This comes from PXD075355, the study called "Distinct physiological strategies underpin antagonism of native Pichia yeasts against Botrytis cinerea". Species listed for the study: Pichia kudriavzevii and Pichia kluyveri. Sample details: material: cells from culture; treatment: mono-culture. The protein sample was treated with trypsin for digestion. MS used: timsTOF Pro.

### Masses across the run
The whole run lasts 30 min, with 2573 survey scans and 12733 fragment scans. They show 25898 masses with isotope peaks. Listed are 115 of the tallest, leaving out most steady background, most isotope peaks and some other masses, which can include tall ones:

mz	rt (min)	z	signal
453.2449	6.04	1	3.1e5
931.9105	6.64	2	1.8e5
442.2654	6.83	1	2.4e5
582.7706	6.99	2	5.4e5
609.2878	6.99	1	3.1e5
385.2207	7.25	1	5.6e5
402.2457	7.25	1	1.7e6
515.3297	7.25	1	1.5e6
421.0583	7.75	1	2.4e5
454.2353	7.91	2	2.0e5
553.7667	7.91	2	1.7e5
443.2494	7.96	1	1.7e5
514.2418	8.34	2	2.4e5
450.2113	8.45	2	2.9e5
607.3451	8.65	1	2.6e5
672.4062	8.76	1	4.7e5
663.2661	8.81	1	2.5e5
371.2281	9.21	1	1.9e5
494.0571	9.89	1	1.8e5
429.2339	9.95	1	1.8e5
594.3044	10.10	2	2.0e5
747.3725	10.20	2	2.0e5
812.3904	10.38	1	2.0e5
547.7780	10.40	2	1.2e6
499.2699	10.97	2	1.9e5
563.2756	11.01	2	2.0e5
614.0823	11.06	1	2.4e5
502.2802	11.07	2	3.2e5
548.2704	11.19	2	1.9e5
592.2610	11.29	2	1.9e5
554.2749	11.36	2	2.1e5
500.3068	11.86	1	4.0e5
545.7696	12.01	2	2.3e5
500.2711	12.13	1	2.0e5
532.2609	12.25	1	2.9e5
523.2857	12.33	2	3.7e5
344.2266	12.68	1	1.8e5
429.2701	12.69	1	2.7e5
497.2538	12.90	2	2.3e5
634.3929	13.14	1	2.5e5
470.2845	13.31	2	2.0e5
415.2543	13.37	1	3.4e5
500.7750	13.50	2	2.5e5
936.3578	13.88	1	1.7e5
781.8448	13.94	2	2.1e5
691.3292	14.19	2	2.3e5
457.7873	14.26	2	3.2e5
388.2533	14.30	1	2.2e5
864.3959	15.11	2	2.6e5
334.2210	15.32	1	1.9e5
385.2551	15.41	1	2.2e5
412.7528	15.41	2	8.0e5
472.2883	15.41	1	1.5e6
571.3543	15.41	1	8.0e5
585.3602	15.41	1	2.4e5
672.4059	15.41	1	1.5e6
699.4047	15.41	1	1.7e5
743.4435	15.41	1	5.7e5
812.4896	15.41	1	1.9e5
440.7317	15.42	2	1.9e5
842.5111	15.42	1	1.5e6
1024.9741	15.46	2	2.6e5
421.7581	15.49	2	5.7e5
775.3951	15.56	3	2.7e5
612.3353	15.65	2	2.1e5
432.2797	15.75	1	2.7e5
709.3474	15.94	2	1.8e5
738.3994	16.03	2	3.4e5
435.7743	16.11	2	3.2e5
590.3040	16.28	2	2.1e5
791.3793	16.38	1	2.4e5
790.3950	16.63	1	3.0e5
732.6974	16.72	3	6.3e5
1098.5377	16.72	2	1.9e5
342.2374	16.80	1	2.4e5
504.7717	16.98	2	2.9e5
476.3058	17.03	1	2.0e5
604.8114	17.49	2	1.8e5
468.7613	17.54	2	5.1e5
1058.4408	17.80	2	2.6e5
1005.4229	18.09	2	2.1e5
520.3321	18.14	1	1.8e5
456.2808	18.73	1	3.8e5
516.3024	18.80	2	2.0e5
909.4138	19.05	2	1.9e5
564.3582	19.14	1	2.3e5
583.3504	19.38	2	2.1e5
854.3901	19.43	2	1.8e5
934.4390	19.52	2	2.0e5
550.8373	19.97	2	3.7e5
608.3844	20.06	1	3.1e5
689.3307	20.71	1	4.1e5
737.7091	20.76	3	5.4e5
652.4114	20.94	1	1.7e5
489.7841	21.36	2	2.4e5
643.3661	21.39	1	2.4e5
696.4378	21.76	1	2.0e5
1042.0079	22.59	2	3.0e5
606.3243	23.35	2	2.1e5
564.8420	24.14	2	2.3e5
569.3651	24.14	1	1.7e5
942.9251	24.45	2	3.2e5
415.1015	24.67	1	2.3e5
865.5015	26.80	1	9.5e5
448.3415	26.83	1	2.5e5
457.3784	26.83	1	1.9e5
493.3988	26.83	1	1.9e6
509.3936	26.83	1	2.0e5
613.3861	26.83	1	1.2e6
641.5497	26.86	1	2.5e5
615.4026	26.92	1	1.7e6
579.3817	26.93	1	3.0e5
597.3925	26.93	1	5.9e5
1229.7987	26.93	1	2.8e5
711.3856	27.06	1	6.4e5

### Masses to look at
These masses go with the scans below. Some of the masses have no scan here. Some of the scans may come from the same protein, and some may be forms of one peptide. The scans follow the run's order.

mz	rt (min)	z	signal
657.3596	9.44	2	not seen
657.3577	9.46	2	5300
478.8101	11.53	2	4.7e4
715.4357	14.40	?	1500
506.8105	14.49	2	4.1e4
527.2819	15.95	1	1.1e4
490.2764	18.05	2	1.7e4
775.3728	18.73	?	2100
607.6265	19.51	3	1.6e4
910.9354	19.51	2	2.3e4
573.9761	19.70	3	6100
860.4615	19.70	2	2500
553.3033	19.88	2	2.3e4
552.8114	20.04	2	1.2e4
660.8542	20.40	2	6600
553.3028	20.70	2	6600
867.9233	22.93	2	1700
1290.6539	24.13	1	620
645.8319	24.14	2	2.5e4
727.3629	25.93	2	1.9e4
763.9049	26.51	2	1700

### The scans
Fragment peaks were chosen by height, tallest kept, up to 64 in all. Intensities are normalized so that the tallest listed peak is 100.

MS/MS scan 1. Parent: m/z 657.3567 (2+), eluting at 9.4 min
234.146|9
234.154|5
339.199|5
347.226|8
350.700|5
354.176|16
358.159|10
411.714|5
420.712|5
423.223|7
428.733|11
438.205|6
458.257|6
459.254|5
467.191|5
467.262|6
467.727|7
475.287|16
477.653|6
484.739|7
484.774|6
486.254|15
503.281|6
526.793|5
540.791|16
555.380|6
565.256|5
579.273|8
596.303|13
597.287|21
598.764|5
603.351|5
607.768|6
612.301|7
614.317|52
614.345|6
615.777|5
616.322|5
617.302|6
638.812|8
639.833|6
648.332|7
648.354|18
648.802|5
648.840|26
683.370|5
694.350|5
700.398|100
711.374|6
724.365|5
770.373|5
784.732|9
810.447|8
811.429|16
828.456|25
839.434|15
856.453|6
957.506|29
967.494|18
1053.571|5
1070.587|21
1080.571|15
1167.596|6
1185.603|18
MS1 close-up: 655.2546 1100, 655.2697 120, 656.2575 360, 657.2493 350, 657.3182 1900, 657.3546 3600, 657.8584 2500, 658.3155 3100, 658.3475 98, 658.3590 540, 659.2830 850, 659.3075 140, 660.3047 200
Potential peptides:
* KDIEQPQQISK, 99%
Explained peaks:
ion	m/z
y2	234.15
b3-H2O	339.20
y3	347.23
y6^2	350.70
QPQ internal	354.18
y4-NH3	458.26
PQQI internal	467.26
y4	475.29
b4	486.25
y9-H2O^2	526.79
b9^2	540.79
b5-H2O	596.30
b5-NH3	597.29
y5	603.35
b5	614.32
precursor-H2O^2	648.35
precursor-NH3^2	648.84
y6-NH3	683.37
b6-NH3	694.35
y6	700.40
b6	711.37
y7-H2O	810.45
y7-NH3	811.43
y7	828.46
b7	839.43
y8	957.51
b8	967.49
y9-NH3	1053.57
y9	1070.59
b9	1080.57
b10	1167.60
y10	1185.60

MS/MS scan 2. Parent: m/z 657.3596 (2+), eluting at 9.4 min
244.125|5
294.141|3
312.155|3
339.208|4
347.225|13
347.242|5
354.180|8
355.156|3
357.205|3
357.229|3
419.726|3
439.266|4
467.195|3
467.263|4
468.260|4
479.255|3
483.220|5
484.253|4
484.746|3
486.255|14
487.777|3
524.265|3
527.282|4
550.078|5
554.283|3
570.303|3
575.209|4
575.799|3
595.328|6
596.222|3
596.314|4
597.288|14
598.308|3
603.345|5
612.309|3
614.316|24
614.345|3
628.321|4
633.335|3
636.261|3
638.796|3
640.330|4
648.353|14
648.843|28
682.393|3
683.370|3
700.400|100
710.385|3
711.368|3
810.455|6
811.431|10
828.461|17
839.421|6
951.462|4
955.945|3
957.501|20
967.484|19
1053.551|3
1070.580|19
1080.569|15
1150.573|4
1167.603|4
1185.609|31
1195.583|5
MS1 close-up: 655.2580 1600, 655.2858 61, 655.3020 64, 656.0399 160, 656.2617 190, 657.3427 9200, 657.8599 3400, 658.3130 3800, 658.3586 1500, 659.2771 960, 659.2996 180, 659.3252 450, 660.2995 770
Same precursor as scan 1 and at about the same time. Recurring here: that scan's b10, y3, y5, y6, y7, y8, y9 and y10.
Potential peptides:
* KDIEQPQQISK, 99%
Explained peaks:
ion	m/z
b2	244.13
b3-H2O	339.21
y3	347.23
QPQ internal	354.18
PQQI internal	467.26
y8^2	479.26
EQPQ internal	483.22
b8^2	484.25
b4	486.26
y9-NH3^2	527.28
b10-NH3^2	575.80
b5-NH3	597.29
y5	603.35
b5	614.32
precursor-H2O^2	648.35
precursor-NH3^2	648.84
y6-H2O	682.39
y6-NH3	683.37
y6	700.40
b6	711.37
y7-H2O	810.46
y7-NH3	811.43
y7	828.46
b7	839.42
y8	957.50
b8	967.48
y9-NH3	1053.55
y9	1070.58
b9	1080.57
b10-NH3	1150.57
b10	1167.60
y10	1185.61

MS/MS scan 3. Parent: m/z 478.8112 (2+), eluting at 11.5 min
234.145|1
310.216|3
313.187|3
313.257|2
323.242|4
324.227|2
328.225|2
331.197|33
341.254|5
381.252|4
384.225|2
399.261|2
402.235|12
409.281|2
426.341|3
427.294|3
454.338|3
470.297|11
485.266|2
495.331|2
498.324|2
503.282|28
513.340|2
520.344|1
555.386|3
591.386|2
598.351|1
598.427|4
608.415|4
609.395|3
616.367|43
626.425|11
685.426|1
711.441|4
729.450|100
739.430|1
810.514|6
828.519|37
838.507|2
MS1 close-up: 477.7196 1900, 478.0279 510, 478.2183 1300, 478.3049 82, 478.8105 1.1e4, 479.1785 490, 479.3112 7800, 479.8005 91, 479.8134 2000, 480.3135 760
Potential peptides:
* KVIITAPSK, 99%
Explained peaks:
ion	m/z
y2	234.15
y3-H2O	313.19
a3	313.26
b3-H2O	323.24
b3-NH3	324.23
IIT internal	328.23
y3	331.20
b3	341.25
y4-H2O	384.23
IITA internal	399.26
y4	402.24
a4	426.34
VIIT internal	427.29
b4	454.34
precursor-NH3^2	470.30
y5	503.28
b5	555.39
y6-H2O	598.35
a6	598.43
b6-H2O	608.42
b6-NH3	609.40
y6	616.37
b6	626.43
y7-H2O	711.44
y7	729.45
b8	810.51
y8	828.52

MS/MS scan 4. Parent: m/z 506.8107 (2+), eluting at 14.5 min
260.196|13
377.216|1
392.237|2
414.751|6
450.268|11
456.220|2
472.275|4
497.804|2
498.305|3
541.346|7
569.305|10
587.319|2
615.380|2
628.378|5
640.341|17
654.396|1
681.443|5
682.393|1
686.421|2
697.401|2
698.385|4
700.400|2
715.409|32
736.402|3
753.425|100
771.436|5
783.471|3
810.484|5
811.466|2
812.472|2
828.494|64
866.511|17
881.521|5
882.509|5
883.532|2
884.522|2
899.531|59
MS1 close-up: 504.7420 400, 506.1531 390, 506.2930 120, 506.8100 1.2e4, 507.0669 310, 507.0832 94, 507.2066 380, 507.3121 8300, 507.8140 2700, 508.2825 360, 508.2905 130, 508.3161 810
Potential peptides:
* IALSRPDIK, 99%
Explained peaks:
ion	m/z
y2	260.20
b7^2	377.22
y7^2	414.75
y8^2	450.27
SRPD internal	456.22
y4	472.28
precursor-H2O^2	497.80
b5	541.35
y5	628.38
y6-H2O	697.40
y6-NH3	698.39
y6	715.41
b7-NH3	736.40
b7	753.43
y7-H2O	810.48
y7-NH3	811.47
y7	828.49
b8	866.51
y8-H2O	881.52
y8-NH3	882.51
y8	899.53

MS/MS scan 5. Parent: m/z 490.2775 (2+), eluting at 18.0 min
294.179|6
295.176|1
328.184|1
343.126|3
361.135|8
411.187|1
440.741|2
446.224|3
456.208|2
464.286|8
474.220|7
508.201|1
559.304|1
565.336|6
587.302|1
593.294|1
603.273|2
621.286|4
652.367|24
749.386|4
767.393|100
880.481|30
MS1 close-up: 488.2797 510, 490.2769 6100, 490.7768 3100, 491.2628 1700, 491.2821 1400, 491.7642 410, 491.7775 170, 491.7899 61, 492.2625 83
Potential peptides:
* VIDSTGIFK, 99%
Explained peaks:
ion	m/z
y2	294.18
b3	328.18
DSTG internal	361.14
y8^2	440.74
y4	464.29
y5	565.34
y6	652.37
y7-H2O	749.39
y7	767.39
y8	880.48

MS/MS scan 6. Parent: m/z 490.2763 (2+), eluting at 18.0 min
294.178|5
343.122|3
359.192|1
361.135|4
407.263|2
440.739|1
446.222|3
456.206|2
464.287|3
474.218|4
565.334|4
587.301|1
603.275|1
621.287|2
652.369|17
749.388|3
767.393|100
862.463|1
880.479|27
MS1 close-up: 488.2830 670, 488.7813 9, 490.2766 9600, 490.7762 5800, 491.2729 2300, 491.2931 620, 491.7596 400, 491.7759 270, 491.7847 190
Same precursor as scan 5 and at about the same time. Recurring here: that scan's y2, y4, y5, y6, y7, y8 and y8^2.
Potential peptides:
* VIDSTGIFK, 99%
Explained peaks:
ion	m/z
y2	294.18
STGI internal	359.19
DSTG internal	361.14
y3	407.26
y8^2	440.74
y4	464.29
y5	565.33
y6	652.37
y7-H2O	749.39
y7	767.39
y8-H2O	862.46
y8	880.48

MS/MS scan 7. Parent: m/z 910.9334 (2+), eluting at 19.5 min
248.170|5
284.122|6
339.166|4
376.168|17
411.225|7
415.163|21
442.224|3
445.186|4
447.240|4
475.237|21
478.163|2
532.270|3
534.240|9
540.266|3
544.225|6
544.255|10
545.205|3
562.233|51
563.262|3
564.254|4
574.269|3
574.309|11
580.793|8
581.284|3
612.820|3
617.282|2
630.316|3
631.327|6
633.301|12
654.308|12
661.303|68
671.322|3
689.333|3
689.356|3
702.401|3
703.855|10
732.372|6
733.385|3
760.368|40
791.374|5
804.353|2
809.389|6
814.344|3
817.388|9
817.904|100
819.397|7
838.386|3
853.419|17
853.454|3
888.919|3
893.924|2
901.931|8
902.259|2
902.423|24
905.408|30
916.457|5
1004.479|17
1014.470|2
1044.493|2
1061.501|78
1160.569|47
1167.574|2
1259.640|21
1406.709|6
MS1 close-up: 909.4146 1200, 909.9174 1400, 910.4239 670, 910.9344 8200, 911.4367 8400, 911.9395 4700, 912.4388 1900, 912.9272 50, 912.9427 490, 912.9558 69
Potential peptides:
* DAPMFVVGVNHNEYTK, 99%
Explained peaks:
ion	m/z
b3	284.12
PMF internal	376.17
y3	411.23
b4	415.16
PMFV internal	475.24
a5	534.24
y4	540.27
b5-H2O	544.23
b5	562.23
PMFVV internal	574.31
y10^2	580.79
y11^2	630.32
PMFVVG internal	631.33
a6	633.30
y5	654.31
b6	661.30
y12^2	703.86
a7	732.37
b7	760.37
y6	791.37
y14-NH3^2	809.39
b8	817.39
y14^2	817.90
y15^2	853.42
precursor-H2O^2	901.93
precursor-NH3^2	902.42
y7	905.41
b9	916.46
y8	1004.48
y9	1061.50
y10	1160.57
b11	1167.57
y11	1259.64
y12	1406.71

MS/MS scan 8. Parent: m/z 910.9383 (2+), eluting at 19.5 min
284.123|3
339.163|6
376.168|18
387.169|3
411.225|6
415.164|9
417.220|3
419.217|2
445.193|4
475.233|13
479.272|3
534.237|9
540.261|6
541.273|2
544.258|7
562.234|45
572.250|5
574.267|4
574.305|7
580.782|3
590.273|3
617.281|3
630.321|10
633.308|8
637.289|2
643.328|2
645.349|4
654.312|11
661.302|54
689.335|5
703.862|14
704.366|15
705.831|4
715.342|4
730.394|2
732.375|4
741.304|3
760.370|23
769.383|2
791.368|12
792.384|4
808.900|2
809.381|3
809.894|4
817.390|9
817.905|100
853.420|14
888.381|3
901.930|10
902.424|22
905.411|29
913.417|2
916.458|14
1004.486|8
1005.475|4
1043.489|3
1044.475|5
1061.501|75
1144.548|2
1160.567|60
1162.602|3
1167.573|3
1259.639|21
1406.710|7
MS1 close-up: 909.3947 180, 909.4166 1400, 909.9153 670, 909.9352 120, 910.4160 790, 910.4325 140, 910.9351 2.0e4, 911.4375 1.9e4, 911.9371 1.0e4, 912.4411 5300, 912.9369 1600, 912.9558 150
Same precursor as scan 7 and at about the same time. The peaks in common include scan 7's y10, y10^2, y11, y11^2, y12, y12^2, y14^2 and y15^2.
Potential peptides:
* DAPMFVVGVNHNEYTK, 99%
Explained peaks:
ion	m/z
b3	284.12
PMF internal	376.17
a4	387.17
y3	411.23
b4	415.16
a5	534.24
y4	540.26
b5	562.23
PMFVV internal	574.31
y10^2	580.78
y11^2	630.32
a6	633.31
y5-NH3	637.29
y5	654.31
b6	661.30
y12^2	703.86
y12^2 M+1	704.37
b13^2	705.83
a7	732.38
b7	760.37
y13^2	769.38
y6	791.37
y14-H2O^2	808.90
y14-NH3^2	809.38
b8	817.39
y14^2	817.91
y15^2	853.42
y7-NH3	888.38
precursor-H2O^2	901.93
precursor-NH3^2	902.42
y7	905.41
b9	916.46
y8	1004.49
y9-H2O	1043.49
y9-NH3	1044.48
y9	1061.50
y10	1160.57
b11	1167.57
y11	1259.64
y12	1406.71

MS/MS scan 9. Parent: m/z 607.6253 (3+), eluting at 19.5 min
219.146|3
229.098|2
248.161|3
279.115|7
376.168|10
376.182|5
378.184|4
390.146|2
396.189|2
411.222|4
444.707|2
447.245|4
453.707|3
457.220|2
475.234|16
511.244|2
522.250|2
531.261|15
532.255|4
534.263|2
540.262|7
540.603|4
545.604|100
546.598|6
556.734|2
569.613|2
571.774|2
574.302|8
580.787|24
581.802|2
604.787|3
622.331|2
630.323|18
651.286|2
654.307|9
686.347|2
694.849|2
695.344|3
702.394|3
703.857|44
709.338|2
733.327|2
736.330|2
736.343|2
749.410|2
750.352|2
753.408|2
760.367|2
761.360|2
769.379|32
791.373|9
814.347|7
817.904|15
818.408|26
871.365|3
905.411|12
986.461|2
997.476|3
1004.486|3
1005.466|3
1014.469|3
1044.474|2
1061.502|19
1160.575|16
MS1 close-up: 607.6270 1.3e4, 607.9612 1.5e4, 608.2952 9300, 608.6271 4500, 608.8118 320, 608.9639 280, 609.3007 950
The same neutral mass as scan 7, in a different charge state and at about the same time. The peaks in common include that scan's y7, y8, y9, y10, y10^2, y11^2, y12^2 and y14^2.
Potential peptides:
* DAPMFVVGVNHNEYTK, 99%
Explained peaks:
ion	m/z
y2	248.16
MF internal	279.12
PMF internal	376.17
MFV internal	378.18
y6^2	396.19
y3	411.22
PMFV internal	475.23
y4-H2O	522.25
y9^2	531.26
y4	540.26
y14^3	545.60
y10-H2O^2	571.77
y10^2	580.79
y11^2	630.32
y5	654.31
y12-H2O^2	694.85
y12-NH3^2	695.34
y12^2	703.86
b7	760.37
y13^2	769.38
y6	791.37
y14^2	817.90
y14^2 M+1	818.41
y7	905.41
y8-H2O	986.46
y8	1004.49
y9-NH3	1044.47
y9	1061.50
y10	1160.58

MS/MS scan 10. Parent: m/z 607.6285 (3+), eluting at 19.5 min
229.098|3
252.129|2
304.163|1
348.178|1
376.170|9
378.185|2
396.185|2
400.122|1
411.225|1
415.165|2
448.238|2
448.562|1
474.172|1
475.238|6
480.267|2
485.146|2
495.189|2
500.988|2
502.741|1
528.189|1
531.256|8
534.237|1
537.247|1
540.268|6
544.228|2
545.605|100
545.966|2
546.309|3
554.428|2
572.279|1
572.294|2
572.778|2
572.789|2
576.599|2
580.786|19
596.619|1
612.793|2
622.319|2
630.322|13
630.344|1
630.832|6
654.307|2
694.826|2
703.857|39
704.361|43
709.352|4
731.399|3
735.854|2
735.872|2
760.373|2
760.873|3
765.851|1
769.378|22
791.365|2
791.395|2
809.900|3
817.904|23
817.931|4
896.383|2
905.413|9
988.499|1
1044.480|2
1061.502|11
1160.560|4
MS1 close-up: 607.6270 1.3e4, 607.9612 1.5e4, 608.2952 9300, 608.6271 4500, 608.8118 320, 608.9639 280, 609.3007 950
The same neutral mass as scan 8, at another charge and at about the same time. The peaks in common include that scan's y7, y9, y10, y10^2, y11^2, y12^2, y13^2 and y14^2.
Potential peptides:
* DAPMFVVGVNHNEYTK, 99%
Explained peaks:
ion	m/z
PMF internal	376.17
MFV internal	378.19
y6^2	396.19
y3	411.23
b4	415.17
PMFV internal	475.24
y8^2	502.74
y9^2	531.26
y4	540.27
b5-H2O	544.23
y14^3	545.61
y10-NH3^2	572.28
y10-NH3^2 M+1	572.78
y10^2	580.79
y11^2	630.32
y5	654.31
y12^2	703.86
y12^2 M+1	704.36
b7	760.37
y13-NH3^2	760.87
y13^2	769.38
y6	791.37
y14^2	817.90
y7	905.41
y9-NH3	1044.48
y9	1061.50
y10	1160.56

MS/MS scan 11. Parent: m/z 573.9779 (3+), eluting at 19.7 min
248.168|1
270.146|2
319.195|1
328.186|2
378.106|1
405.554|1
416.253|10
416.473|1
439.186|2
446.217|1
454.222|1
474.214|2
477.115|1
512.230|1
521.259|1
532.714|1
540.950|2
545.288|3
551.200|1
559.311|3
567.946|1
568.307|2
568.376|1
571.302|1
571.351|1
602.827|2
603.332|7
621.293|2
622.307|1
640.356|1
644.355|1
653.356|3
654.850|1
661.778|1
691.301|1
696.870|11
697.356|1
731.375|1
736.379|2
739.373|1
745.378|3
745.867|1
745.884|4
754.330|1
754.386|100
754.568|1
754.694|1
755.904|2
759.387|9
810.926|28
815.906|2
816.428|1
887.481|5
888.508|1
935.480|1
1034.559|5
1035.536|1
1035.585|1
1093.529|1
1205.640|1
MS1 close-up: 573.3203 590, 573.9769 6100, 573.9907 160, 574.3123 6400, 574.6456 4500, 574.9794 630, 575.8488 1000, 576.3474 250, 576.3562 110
Compared with scan 5, the neutral mass is about 740.37 Da heavier. Recurring here: that scan's b3. Moved by the same mass, divided by the ion's charge: scan 5's y2 to 1034.56 (y9 here), y8^2 to 810.93 (y15^2 here).
Potential peptides:
* VIDSTGIFKDVEPATK, 99%
Explained peaks:
ion	m/z
PAT internal	270.15
y3	319.20
b3	328.19
y4	416.25
y15^3	540.95
y5	545.29
precursor-NH3^3	568.31
y11^2	602.83
y6	644.36
y12^2	653.36
y13^2	696.87
y14-H2O^2	745.38
y14-NH3^2	745.87
y14-H2O^2 M+1	745.88
y14^2	754.39
y7	759.39
y15^2	810.93
y8	887.48
y9	1034.56

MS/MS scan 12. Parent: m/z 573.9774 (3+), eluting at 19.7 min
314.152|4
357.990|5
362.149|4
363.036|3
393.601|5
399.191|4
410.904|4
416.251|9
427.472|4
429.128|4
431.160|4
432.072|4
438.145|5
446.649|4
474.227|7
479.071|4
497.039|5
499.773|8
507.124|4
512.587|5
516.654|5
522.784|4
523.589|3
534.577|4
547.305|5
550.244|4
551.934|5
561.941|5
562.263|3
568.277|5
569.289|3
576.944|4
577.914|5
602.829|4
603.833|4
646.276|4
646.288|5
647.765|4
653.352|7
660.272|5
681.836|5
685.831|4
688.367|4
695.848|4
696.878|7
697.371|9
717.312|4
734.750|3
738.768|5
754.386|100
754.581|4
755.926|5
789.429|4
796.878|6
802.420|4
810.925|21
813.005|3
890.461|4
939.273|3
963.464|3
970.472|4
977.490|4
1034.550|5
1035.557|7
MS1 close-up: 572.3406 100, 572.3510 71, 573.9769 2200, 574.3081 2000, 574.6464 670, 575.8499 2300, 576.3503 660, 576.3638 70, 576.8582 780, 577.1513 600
Same precursor as scan 11 and at about the same time. The peaks in common include that scan's y4, y9, y11^2, y12^2, y13^2, y14^2 and y15^2.
Potential peptides:
* VIDSTGIFKDVEPATK, 90%
Explained peaks:
ion	m/z
y4	416.25
y11^2	602.83
y12^2	653.35
y13-NH3^2	688.37
y13^2	696.88
y14^2	754.39
y15-NH3^2	802.42
y15^2	810.93
y9	1034.55

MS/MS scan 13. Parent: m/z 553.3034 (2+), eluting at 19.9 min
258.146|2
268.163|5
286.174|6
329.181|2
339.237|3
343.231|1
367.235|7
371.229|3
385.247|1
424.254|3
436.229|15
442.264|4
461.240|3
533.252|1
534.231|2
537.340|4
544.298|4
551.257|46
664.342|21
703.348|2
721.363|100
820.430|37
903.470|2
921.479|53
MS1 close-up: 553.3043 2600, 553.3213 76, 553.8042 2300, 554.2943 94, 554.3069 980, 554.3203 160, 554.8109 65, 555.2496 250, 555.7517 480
Potential peptides:
* AITVGIN[Deamidated]GFGR, 99%
Explained peaks:
ion	m/z
TVG internal	258.15
b3-H2O	268.16
b3	286.17
b4-H2O	367.24
ITVG internal	371.23
b4	385.25
b5-H2O	424.25
y4	436.23
b5	442.26
y9^2	461.24
y5-NH3	534.23
b6-H2O	537.34
precursor-H2O^2	544.30
y5	551.26
y6	664.34
y7	721.36
y8	820.43
y9-H2O	903.47
y9	921.48

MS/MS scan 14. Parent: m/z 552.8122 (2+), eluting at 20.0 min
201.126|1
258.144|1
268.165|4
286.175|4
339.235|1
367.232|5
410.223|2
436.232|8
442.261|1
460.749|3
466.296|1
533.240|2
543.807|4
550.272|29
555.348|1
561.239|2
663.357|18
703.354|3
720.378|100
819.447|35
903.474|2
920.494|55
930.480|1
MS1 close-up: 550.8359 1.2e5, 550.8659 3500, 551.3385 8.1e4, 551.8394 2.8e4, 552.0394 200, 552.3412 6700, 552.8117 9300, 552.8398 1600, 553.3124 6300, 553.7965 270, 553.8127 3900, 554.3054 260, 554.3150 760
Relative to scan 13, the neutral mass is about 0.98 Da lighter. Recurring here: scan 13's b3, b5 and y4. Shifted by that mass: scan 13's y5 to 550.27, y6 to 663.36, y7 to 720.38, y8 to 819.45, y9 to 920.49.
Potential peptides:
* AITVGINGFGR, 99%
Explained peaks:
ion	m/z
TVG internal	258.14
b3-H2O	268.17
b3	286.18
b4-H2O	367.23
y8^2	410.22
y4	436.23
b5	442.26
y9^2	460.75
y5-NH3	533.24
precursor-H2O^2	543.81
y5	550.27
b6	555.35
y6	663.36
y7-NH3	703.35
y7	720.38
y8	819.45
y9-NH3	903.47
y9	920.49

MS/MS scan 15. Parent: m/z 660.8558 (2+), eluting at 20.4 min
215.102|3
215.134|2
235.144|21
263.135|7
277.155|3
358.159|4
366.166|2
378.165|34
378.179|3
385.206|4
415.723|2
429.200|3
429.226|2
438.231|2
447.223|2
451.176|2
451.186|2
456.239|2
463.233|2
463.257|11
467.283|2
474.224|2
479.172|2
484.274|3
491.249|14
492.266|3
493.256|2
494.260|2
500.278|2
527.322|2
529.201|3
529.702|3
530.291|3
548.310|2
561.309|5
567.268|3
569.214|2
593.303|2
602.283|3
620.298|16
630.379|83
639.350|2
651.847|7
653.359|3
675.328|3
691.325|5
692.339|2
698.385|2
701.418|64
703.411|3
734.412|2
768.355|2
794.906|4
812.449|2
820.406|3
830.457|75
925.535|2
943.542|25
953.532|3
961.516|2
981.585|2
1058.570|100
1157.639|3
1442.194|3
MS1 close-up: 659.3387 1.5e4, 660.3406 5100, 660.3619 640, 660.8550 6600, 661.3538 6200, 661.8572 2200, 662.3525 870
Potential peptides:
* YVDLEAPSSLVK, 99%
Explained peaks:
ion	m/z
VD internal	215.10
a2	235.14
b2	263.14
DLE internal	358.16
b3	378.17
PSSL internal	385.21
DLEA internal	429.20
a4	463.26
PSSLV internal	484.27
b4	491.25
b5-H2O	602.28
y6	630.38
precursor-H2O^2	651.85
b6	691.33
y7	701.42
y8-H2O	812.45
y8	830.46
y9-H2O	925.54
y9	943.54
y10	1058.57
y11	1157.64

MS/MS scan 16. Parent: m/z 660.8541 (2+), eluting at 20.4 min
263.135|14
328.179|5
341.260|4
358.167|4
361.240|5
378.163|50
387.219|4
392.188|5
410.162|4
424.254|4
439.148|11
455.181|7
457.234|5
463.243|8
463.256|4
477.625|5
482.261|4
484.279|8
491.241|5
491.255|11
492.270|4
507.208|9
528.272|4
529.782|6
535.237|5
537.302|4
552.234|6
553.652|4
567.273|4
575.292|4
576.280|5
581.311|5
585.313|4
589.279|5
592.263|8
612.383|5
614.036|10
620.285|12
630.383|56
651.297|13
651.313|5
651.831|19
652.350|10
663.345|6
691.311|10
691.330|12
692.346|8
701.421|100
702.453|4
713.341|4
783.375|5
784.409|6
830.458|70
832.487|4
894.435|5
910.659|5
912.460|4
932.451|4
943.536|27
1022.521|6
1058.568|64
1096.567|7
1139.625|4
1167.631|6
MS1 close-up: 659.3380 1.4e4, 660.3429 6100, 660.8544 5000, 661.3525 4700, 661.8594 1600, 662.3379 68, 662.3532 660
The same precursor as scan 15 and at about the same time. Recurring here: scan 15's b3, b4, b6, y6, y7, y8, y9 and y10.
Potential peptides:
* YVDLEAPSSLVK, 90%
Explained peaks:
ion	m/z
b2	263.14
b3	378.16
SSLV internal	387.22
a4	463.26
b4	491.26
y10^2	529.78
y6-H2O	612.38
b5	620.29
y6	630.38
precursor-NH3^2	652.35
b6	691.33
y7	701.42
y8	830.46
y9	943.54
y10	1058.57
y11-H2O	1139.63

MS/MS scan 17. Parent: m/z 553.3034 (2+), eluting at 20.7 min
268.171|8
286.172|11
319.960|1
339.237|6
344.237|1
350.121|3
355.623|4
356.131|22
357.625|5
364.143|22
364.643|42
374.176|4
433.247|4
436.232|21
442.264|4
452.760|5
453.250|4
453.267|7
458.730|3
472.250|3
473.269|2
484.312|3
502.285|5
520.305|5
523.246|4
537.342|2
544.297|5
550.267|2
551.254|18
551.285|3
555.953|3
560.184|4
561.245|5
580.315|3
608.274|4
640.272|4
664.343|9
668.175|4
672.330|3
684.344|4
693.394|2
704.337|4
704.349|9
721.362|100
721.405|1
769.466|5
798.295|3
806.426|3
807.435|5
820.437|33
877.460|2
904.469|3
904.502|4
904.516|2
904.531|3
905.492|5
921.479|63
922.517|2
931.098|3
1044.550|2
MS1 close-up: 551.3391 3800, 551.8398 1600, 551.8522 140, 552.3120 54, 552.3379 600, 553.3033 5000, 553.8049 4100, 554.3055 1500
Same precursor as scan 13. The peaks in common include that scan's b3, b5, y4, y5, y6, y7, y8 and y9.
Potential peptides:
* AITVGIN[Deamidated]GFGR, 99%
Explained peaks:
ion	m/z
b3	286.17
y4	436.23
b5	442.26
b6-H2O	537.34
precursor-H2O^2	544.30
y5	551.25
y6	664.34
y7-NH3	704.34
y7	721.36
y8	820.44
y9-NH3	904.47
y9	921.48

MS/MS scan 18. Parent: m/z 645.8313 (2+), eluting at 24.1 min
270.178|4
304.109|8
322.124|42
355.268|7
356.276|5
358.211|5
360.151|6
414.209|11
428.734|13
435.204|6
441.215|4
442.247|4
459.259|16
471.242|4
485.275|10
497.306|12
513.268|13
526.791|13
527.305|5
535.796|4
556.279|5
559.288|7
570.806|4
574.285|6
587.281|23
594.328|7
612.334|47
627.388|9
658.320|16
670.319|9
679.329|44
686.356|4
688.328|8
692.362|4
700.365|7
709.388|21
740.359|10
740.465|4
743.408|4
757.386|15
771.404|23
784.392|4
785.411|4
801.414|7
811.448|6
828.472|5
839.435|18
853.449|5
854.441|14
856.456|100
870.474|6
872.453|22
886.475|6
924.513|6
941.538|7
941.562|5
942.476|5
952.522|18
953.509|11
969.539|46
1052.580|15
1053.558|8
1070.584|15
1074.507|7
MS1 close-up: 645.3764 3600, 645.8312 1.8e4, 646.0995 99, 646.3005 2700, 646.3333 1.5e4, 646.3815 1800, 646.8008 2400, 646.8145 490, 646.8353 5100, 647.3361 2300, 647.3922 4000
Potential peptides:
* VVAINDPFITSD, 99%
Explained peaks:
ion	m/z
b3	270.18
y3-H2O	304.11
y3	322.12
PFI internal	358.21
y4	435.20
PFIT internal	459.26
b5	497.31
b6-H2O	594.33
b6	612.33
y6	679.33
b7-NH3	692.36
b7	709.39
b8-NH3	839.44
b8	856.46
a9	941.54
b9-NH3	952.52
b9	969.54
b10-H2O	1052.58
b10-NH3	1053.56
b10	1070.58
y10-H2O	1074.51

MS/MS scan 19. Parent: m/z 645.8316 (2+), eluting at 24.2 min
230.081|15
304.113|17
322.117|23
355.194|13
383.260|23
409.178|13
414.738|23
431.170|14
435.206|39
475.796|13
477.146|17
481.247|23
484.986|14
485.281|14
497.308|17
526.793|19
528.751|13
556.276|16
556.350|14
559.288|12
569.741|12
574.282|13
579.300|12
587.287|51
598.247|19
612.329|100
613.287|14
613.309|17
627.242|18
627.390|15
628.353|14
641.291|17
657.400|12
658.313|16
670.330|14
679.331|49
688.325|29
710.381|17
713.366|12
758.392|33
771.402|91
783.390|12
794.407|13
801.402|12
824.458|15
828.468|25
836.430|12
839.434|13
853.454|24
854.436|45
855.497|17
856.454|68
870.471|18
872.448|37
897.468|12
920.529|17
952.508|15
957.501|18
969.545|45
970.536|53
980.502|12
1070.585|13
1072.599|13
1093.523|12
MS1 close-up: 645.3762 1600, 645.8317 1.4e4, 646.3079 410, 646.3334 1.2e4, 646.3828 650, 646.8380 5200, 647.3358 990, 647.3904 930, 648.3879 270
Same precursor as scan 18 and at about the same time. The peaks in common include scan 18's b5, b6, b8, b9, b10, y4 and y6.
Potential peptides:
* VVAINDPFITSD, 99%
Explained peaks:
ion	m/z
y3-H2O	304.11
b4	383.26
y4	435.21
b5	497.31
b6	612.33
y6	679.33
b8-NH3	839.43
b8	856.45
b9-NH3	952.51
b9	969.55
b10	1070.59

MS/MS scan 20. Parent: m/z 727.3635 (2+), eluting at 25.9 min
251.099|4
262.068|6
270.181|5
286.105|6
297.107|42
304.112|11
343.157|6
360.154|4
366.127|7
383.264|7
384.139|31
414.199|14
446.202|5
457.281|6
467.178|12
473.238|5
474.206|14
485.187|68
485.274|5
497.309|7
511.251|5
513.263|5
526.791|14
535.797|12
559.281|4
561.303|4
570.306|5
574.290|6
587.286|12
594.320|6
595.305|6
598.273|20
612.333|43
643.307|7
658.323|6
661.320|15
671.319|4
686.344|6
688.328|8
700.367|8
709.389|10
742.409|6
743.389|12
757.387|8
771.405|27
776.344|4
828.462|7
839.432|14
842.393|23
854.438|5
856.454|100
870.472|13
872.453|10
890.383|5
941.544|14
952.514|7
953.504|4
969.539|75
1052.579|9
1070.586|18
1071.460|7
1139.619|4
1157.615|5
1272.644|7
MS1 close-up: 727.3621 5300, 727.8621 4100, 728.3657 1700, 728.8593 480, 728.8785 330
Compared with scan 19, this peptide measures about 163.06 Da heavier. Recurring here: that scan's b4, b5, b6, b8, b9 and b10. Shifted by that mass: scan 19's y4 to 598.27 (y5 here), y6 to 842.39 (y7 here).
Potential peptides:
* VVAINDPFITSDY, 99%
Explained peaks:
ion	m/z
b3	270.18
TSD-H2O internal	286.11
y2	297.11
TSD internal	304.11
DPF internal	360.15
y3-H2O	366.13
b4	383.26
y3	384.14
AIND internal	414.20
y4-H2O	467.18
DPFI internal	473.24
y4	485.19
b5	497.31
b6-H2O	594.32
b6-NH3	595.31
y5	598.27
b6	612.33
PFITSD internal	661.32
b7	709.39
a8	828.46
b8-NH3	839.43
y7	842.39
b8	856.45
a9	941.54
b9-NH3	952.51
b9	969.54
b10-H2O	1052.58
b10	1070.59
y9	1071.46
b11	1157.62
b12	1272.64

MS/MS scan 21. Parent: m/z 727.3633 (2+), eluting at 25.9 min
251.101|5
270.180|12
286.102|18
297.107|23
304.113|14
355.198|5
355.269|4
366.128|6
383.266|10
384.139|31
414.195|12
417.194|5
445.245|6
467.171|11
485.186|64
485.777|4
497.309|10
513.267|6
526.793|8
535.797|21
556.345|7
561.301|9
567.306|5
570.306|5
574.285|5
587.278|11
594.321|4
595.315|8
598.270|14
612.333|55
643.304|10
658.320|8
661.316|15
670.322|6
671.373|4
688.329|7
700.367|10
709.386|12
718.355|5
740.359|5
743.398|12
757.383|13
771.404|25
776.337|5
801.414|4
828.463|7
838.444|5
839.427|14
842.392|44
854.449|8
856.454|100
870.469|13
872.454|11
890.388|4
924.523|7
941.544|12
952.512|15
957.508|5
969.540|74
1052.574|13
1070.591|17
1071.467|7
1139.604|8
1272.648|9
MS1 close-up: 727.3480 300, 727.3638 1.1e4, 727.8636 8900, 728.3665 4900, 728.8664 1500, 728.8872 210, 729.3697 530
The same precursor as scan 20 and at about the same time. Shared peaks include scan 20's b10, b12, y2, y3, y4, y5, y7 and y9.
Potential peptides:
* VVAINDPFITSDY, 99%
Explained peaks:
ion	m/z
b3	270.18
TSD-H2O internal	286.10
y2	297.11
TSD internal	304.11
a4	355.27
y3-H2O	366.13
b4	383.27
y3	384.14
AIND internal	414.20
ITSD internal	417.19
y4-H2O	467.17
y4	485.19
b5	497.31
b6-H2O	594.32
y5	598.27
b6	612.33
PFITSD internal	661.32
b7	709.39
precursor-H2O^2	718.36
a8	828.46
b8-H2O	838.44
b8-NH3	839.43
y7	842.39
b8	856.45
a9	941.54
b9-NH3	952.51
b9	969.54
b10-H2O	1052.57
b10	1070.59
y9	1071.47
b11-H2O	1139.60
b12	1272.65

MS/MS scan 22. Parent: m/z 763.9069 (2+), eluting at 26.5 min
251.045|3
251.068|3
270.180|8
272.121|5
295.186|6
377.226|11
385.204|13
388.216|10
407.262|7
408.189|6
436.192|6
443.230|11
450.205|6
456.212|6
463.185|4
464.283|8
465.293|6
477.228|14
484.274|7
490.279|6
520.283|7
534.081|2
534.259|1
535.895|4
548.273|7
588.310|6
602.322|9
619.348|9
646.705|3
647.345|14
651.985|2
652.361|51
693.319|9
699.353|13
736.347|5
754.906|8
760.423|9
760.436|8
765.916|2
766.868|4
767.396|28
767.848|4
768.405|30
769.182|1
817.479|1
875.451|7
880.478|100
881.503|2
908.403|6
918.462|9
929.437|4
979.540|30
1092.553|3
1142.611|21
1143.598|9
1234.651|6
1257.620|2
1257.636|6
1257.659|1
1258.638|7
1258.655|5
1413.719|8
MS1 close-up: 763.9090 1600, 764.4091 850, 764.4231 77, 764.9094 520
Relative to scan 5, this peptide measures about 547.26 Da heavier. Shared peaks include that scan's y4, y6, y7 and y8. Moved by the same mass: scan 5's b3 to 875.45 (b8 here).
Potential peptides:
* IGVDYVIDSTGIFK, 99%
Explained peaks:
ion	m/z
b3	270.18
b4	385.20
y3	407.26
y4	464.28
y9^2	490.28
b5	548.27
a6	619.35
b6	647.35
y6	652.36
precursor-H2O^2	754.91
b7	760.42
y7	767.40
b8	875.45
y8	880.48
y9	979.54
y10	1142.61
y11	1257.64
y11 M+1	1258.64
y13	1413.72

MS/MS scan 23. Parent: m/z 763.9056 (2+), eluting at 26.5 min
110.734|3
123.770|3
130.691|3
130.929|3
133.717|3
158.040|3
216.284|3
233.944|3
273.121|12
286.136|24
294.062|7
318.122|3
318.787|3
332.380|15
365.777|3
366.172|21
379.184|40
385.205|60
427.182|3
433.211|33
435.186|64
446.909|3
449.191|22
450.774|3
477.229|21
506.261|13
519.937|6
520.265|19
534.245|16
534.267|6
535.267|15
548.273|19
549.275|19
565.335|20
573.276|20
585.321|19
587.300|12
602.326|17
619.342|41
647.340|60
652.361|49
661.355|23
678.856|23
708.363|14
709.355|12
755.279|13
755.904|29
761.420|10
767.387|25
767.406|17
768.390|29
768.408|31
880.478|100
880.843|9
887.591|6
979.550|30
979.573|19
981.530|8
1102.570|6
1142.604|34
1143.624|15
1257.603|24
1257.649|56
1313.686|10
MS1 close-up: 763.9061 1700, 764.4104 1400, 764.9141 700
The same precursor as scan 22 and at about the same time. The peaks in common include that scan's b5, b6, y6, y7, y8, y9, y10 and y11.
Potential peptides:
* IGVDYVIDSTGIFK, 99%
Explained peaks:
ion	m/z
b4	385.21
GVDY internal	435.19
b5	548.27
y5	565.34
a6	619.34
b6	647.34
y6	652.36
y12^2	678.86
y7	767.39
y8	880.48
y9	979.55
y10	1142.60
y11	1257.65

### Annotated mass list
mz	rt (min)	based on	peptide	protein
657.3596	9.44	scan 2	KDIEQPQQISK	Small ribosomal subunit protein uS10 (A0AAV5R9M2)
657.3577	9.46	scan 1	KDIEQPQQISK	Small ribosomal subunit protein uS10 (A0AAV5R9M2)
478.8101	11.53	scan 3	KVIITAPSK	Glyceraldehyde-3-phosphate dehydrogenase (A0AAV5QXE4)
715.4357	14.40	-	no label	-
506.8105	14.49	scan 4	IALSRPDIK	Glyceraldehyde-3-phosphate dehydrogenase (A0AAV5QXE4)
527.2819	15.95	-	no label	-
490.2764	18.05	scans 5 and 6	VIDSTGIFK	Glyceraldehyde-3-phosphate dehydrogenase (A0AAV5QXE4)
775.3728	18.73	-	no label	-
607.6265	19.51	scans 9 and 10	DAPMFVVGVNHNEYTK	Glyceraldehyde-3-phosphate dehydrogenase (A0AAV5QXE4)
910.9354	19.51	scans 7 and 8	DAPMFVVGVNHNEYTK	Glyceraldehyde-3-phosphate dehydrogenase (A0AAV5QXE4)
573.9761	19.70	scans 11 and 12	VIDSTGIFKDVEPATK	Glyceraldehyde-3-phosphate dehydrogenase (A0AAV5QXE4)
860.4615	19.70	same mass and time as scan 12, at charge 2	VIDSTGIFKDVEPATK	Glyceraldehyde-3-phosphate dehydrogenase (A0AAV5QXE4)
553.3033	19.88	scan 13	AITVGIN[Deamidated]GFGR	Glyceraldehyde-3-phosphate dehydrogenase (A0AAV5QXE4)
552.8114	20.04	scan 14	AITVGINGFGR	Glyceraldehyde-3-phosphate dehydrogenase (A0AAV5QXE4)
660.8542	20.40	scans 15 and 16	YVDLEAPSSLVK	Small ribosomal subunit protein uS10 (A0AAV5R9M2)
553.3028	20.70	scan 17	AITVGIN[Deamidated]GFGR	Glyceraldehyde-3-phosphate dehydrogenase (A0AAV5QXE4)
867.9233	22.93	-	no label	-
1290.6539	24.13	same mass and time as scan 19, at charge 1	VVAINDPFITSD	Glyceraldehyde-3-phosphate dehydrogenase (A0AAV5QXE4)
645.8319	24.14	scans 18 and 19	VVAINDPFITSD	Glyceraldehyde-3-phosphate dehydrogenase (A0AAV5QXE4)
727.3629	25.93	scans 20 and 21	VVAINDPFITSDY	Glyceraldehyde-3-phosphate dehydrogenase (A0AAV5QXE4)
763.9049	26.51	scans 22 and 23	IGVDYVIDSTGIFK	Glyceraldehyde-3-phosphate dehydrogenase (A0AAV5QXE4)

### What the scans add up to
- Scans 1, 2, 15 and 16: 2 peptides of Small ribosomal subunit protein uS10 (DAPK24_038660, A0AAV5R9M2). These scans cover residues 6-16 and 85-96 of its 117 residues.
- Scans 3, 4, 5, 6, 7, 8, 9, 10, 11, 12, 13, 14, 17, 18, 19, 20, 21, 22 and 23: 9 peptides of Glyceraldehyde-3-phosphate dehydrogenase (DAPK24_000430, A0AAV5QXE4). These scans cover residues 2-12, 20-41, 89-109 and 117-141 of its 336 residues.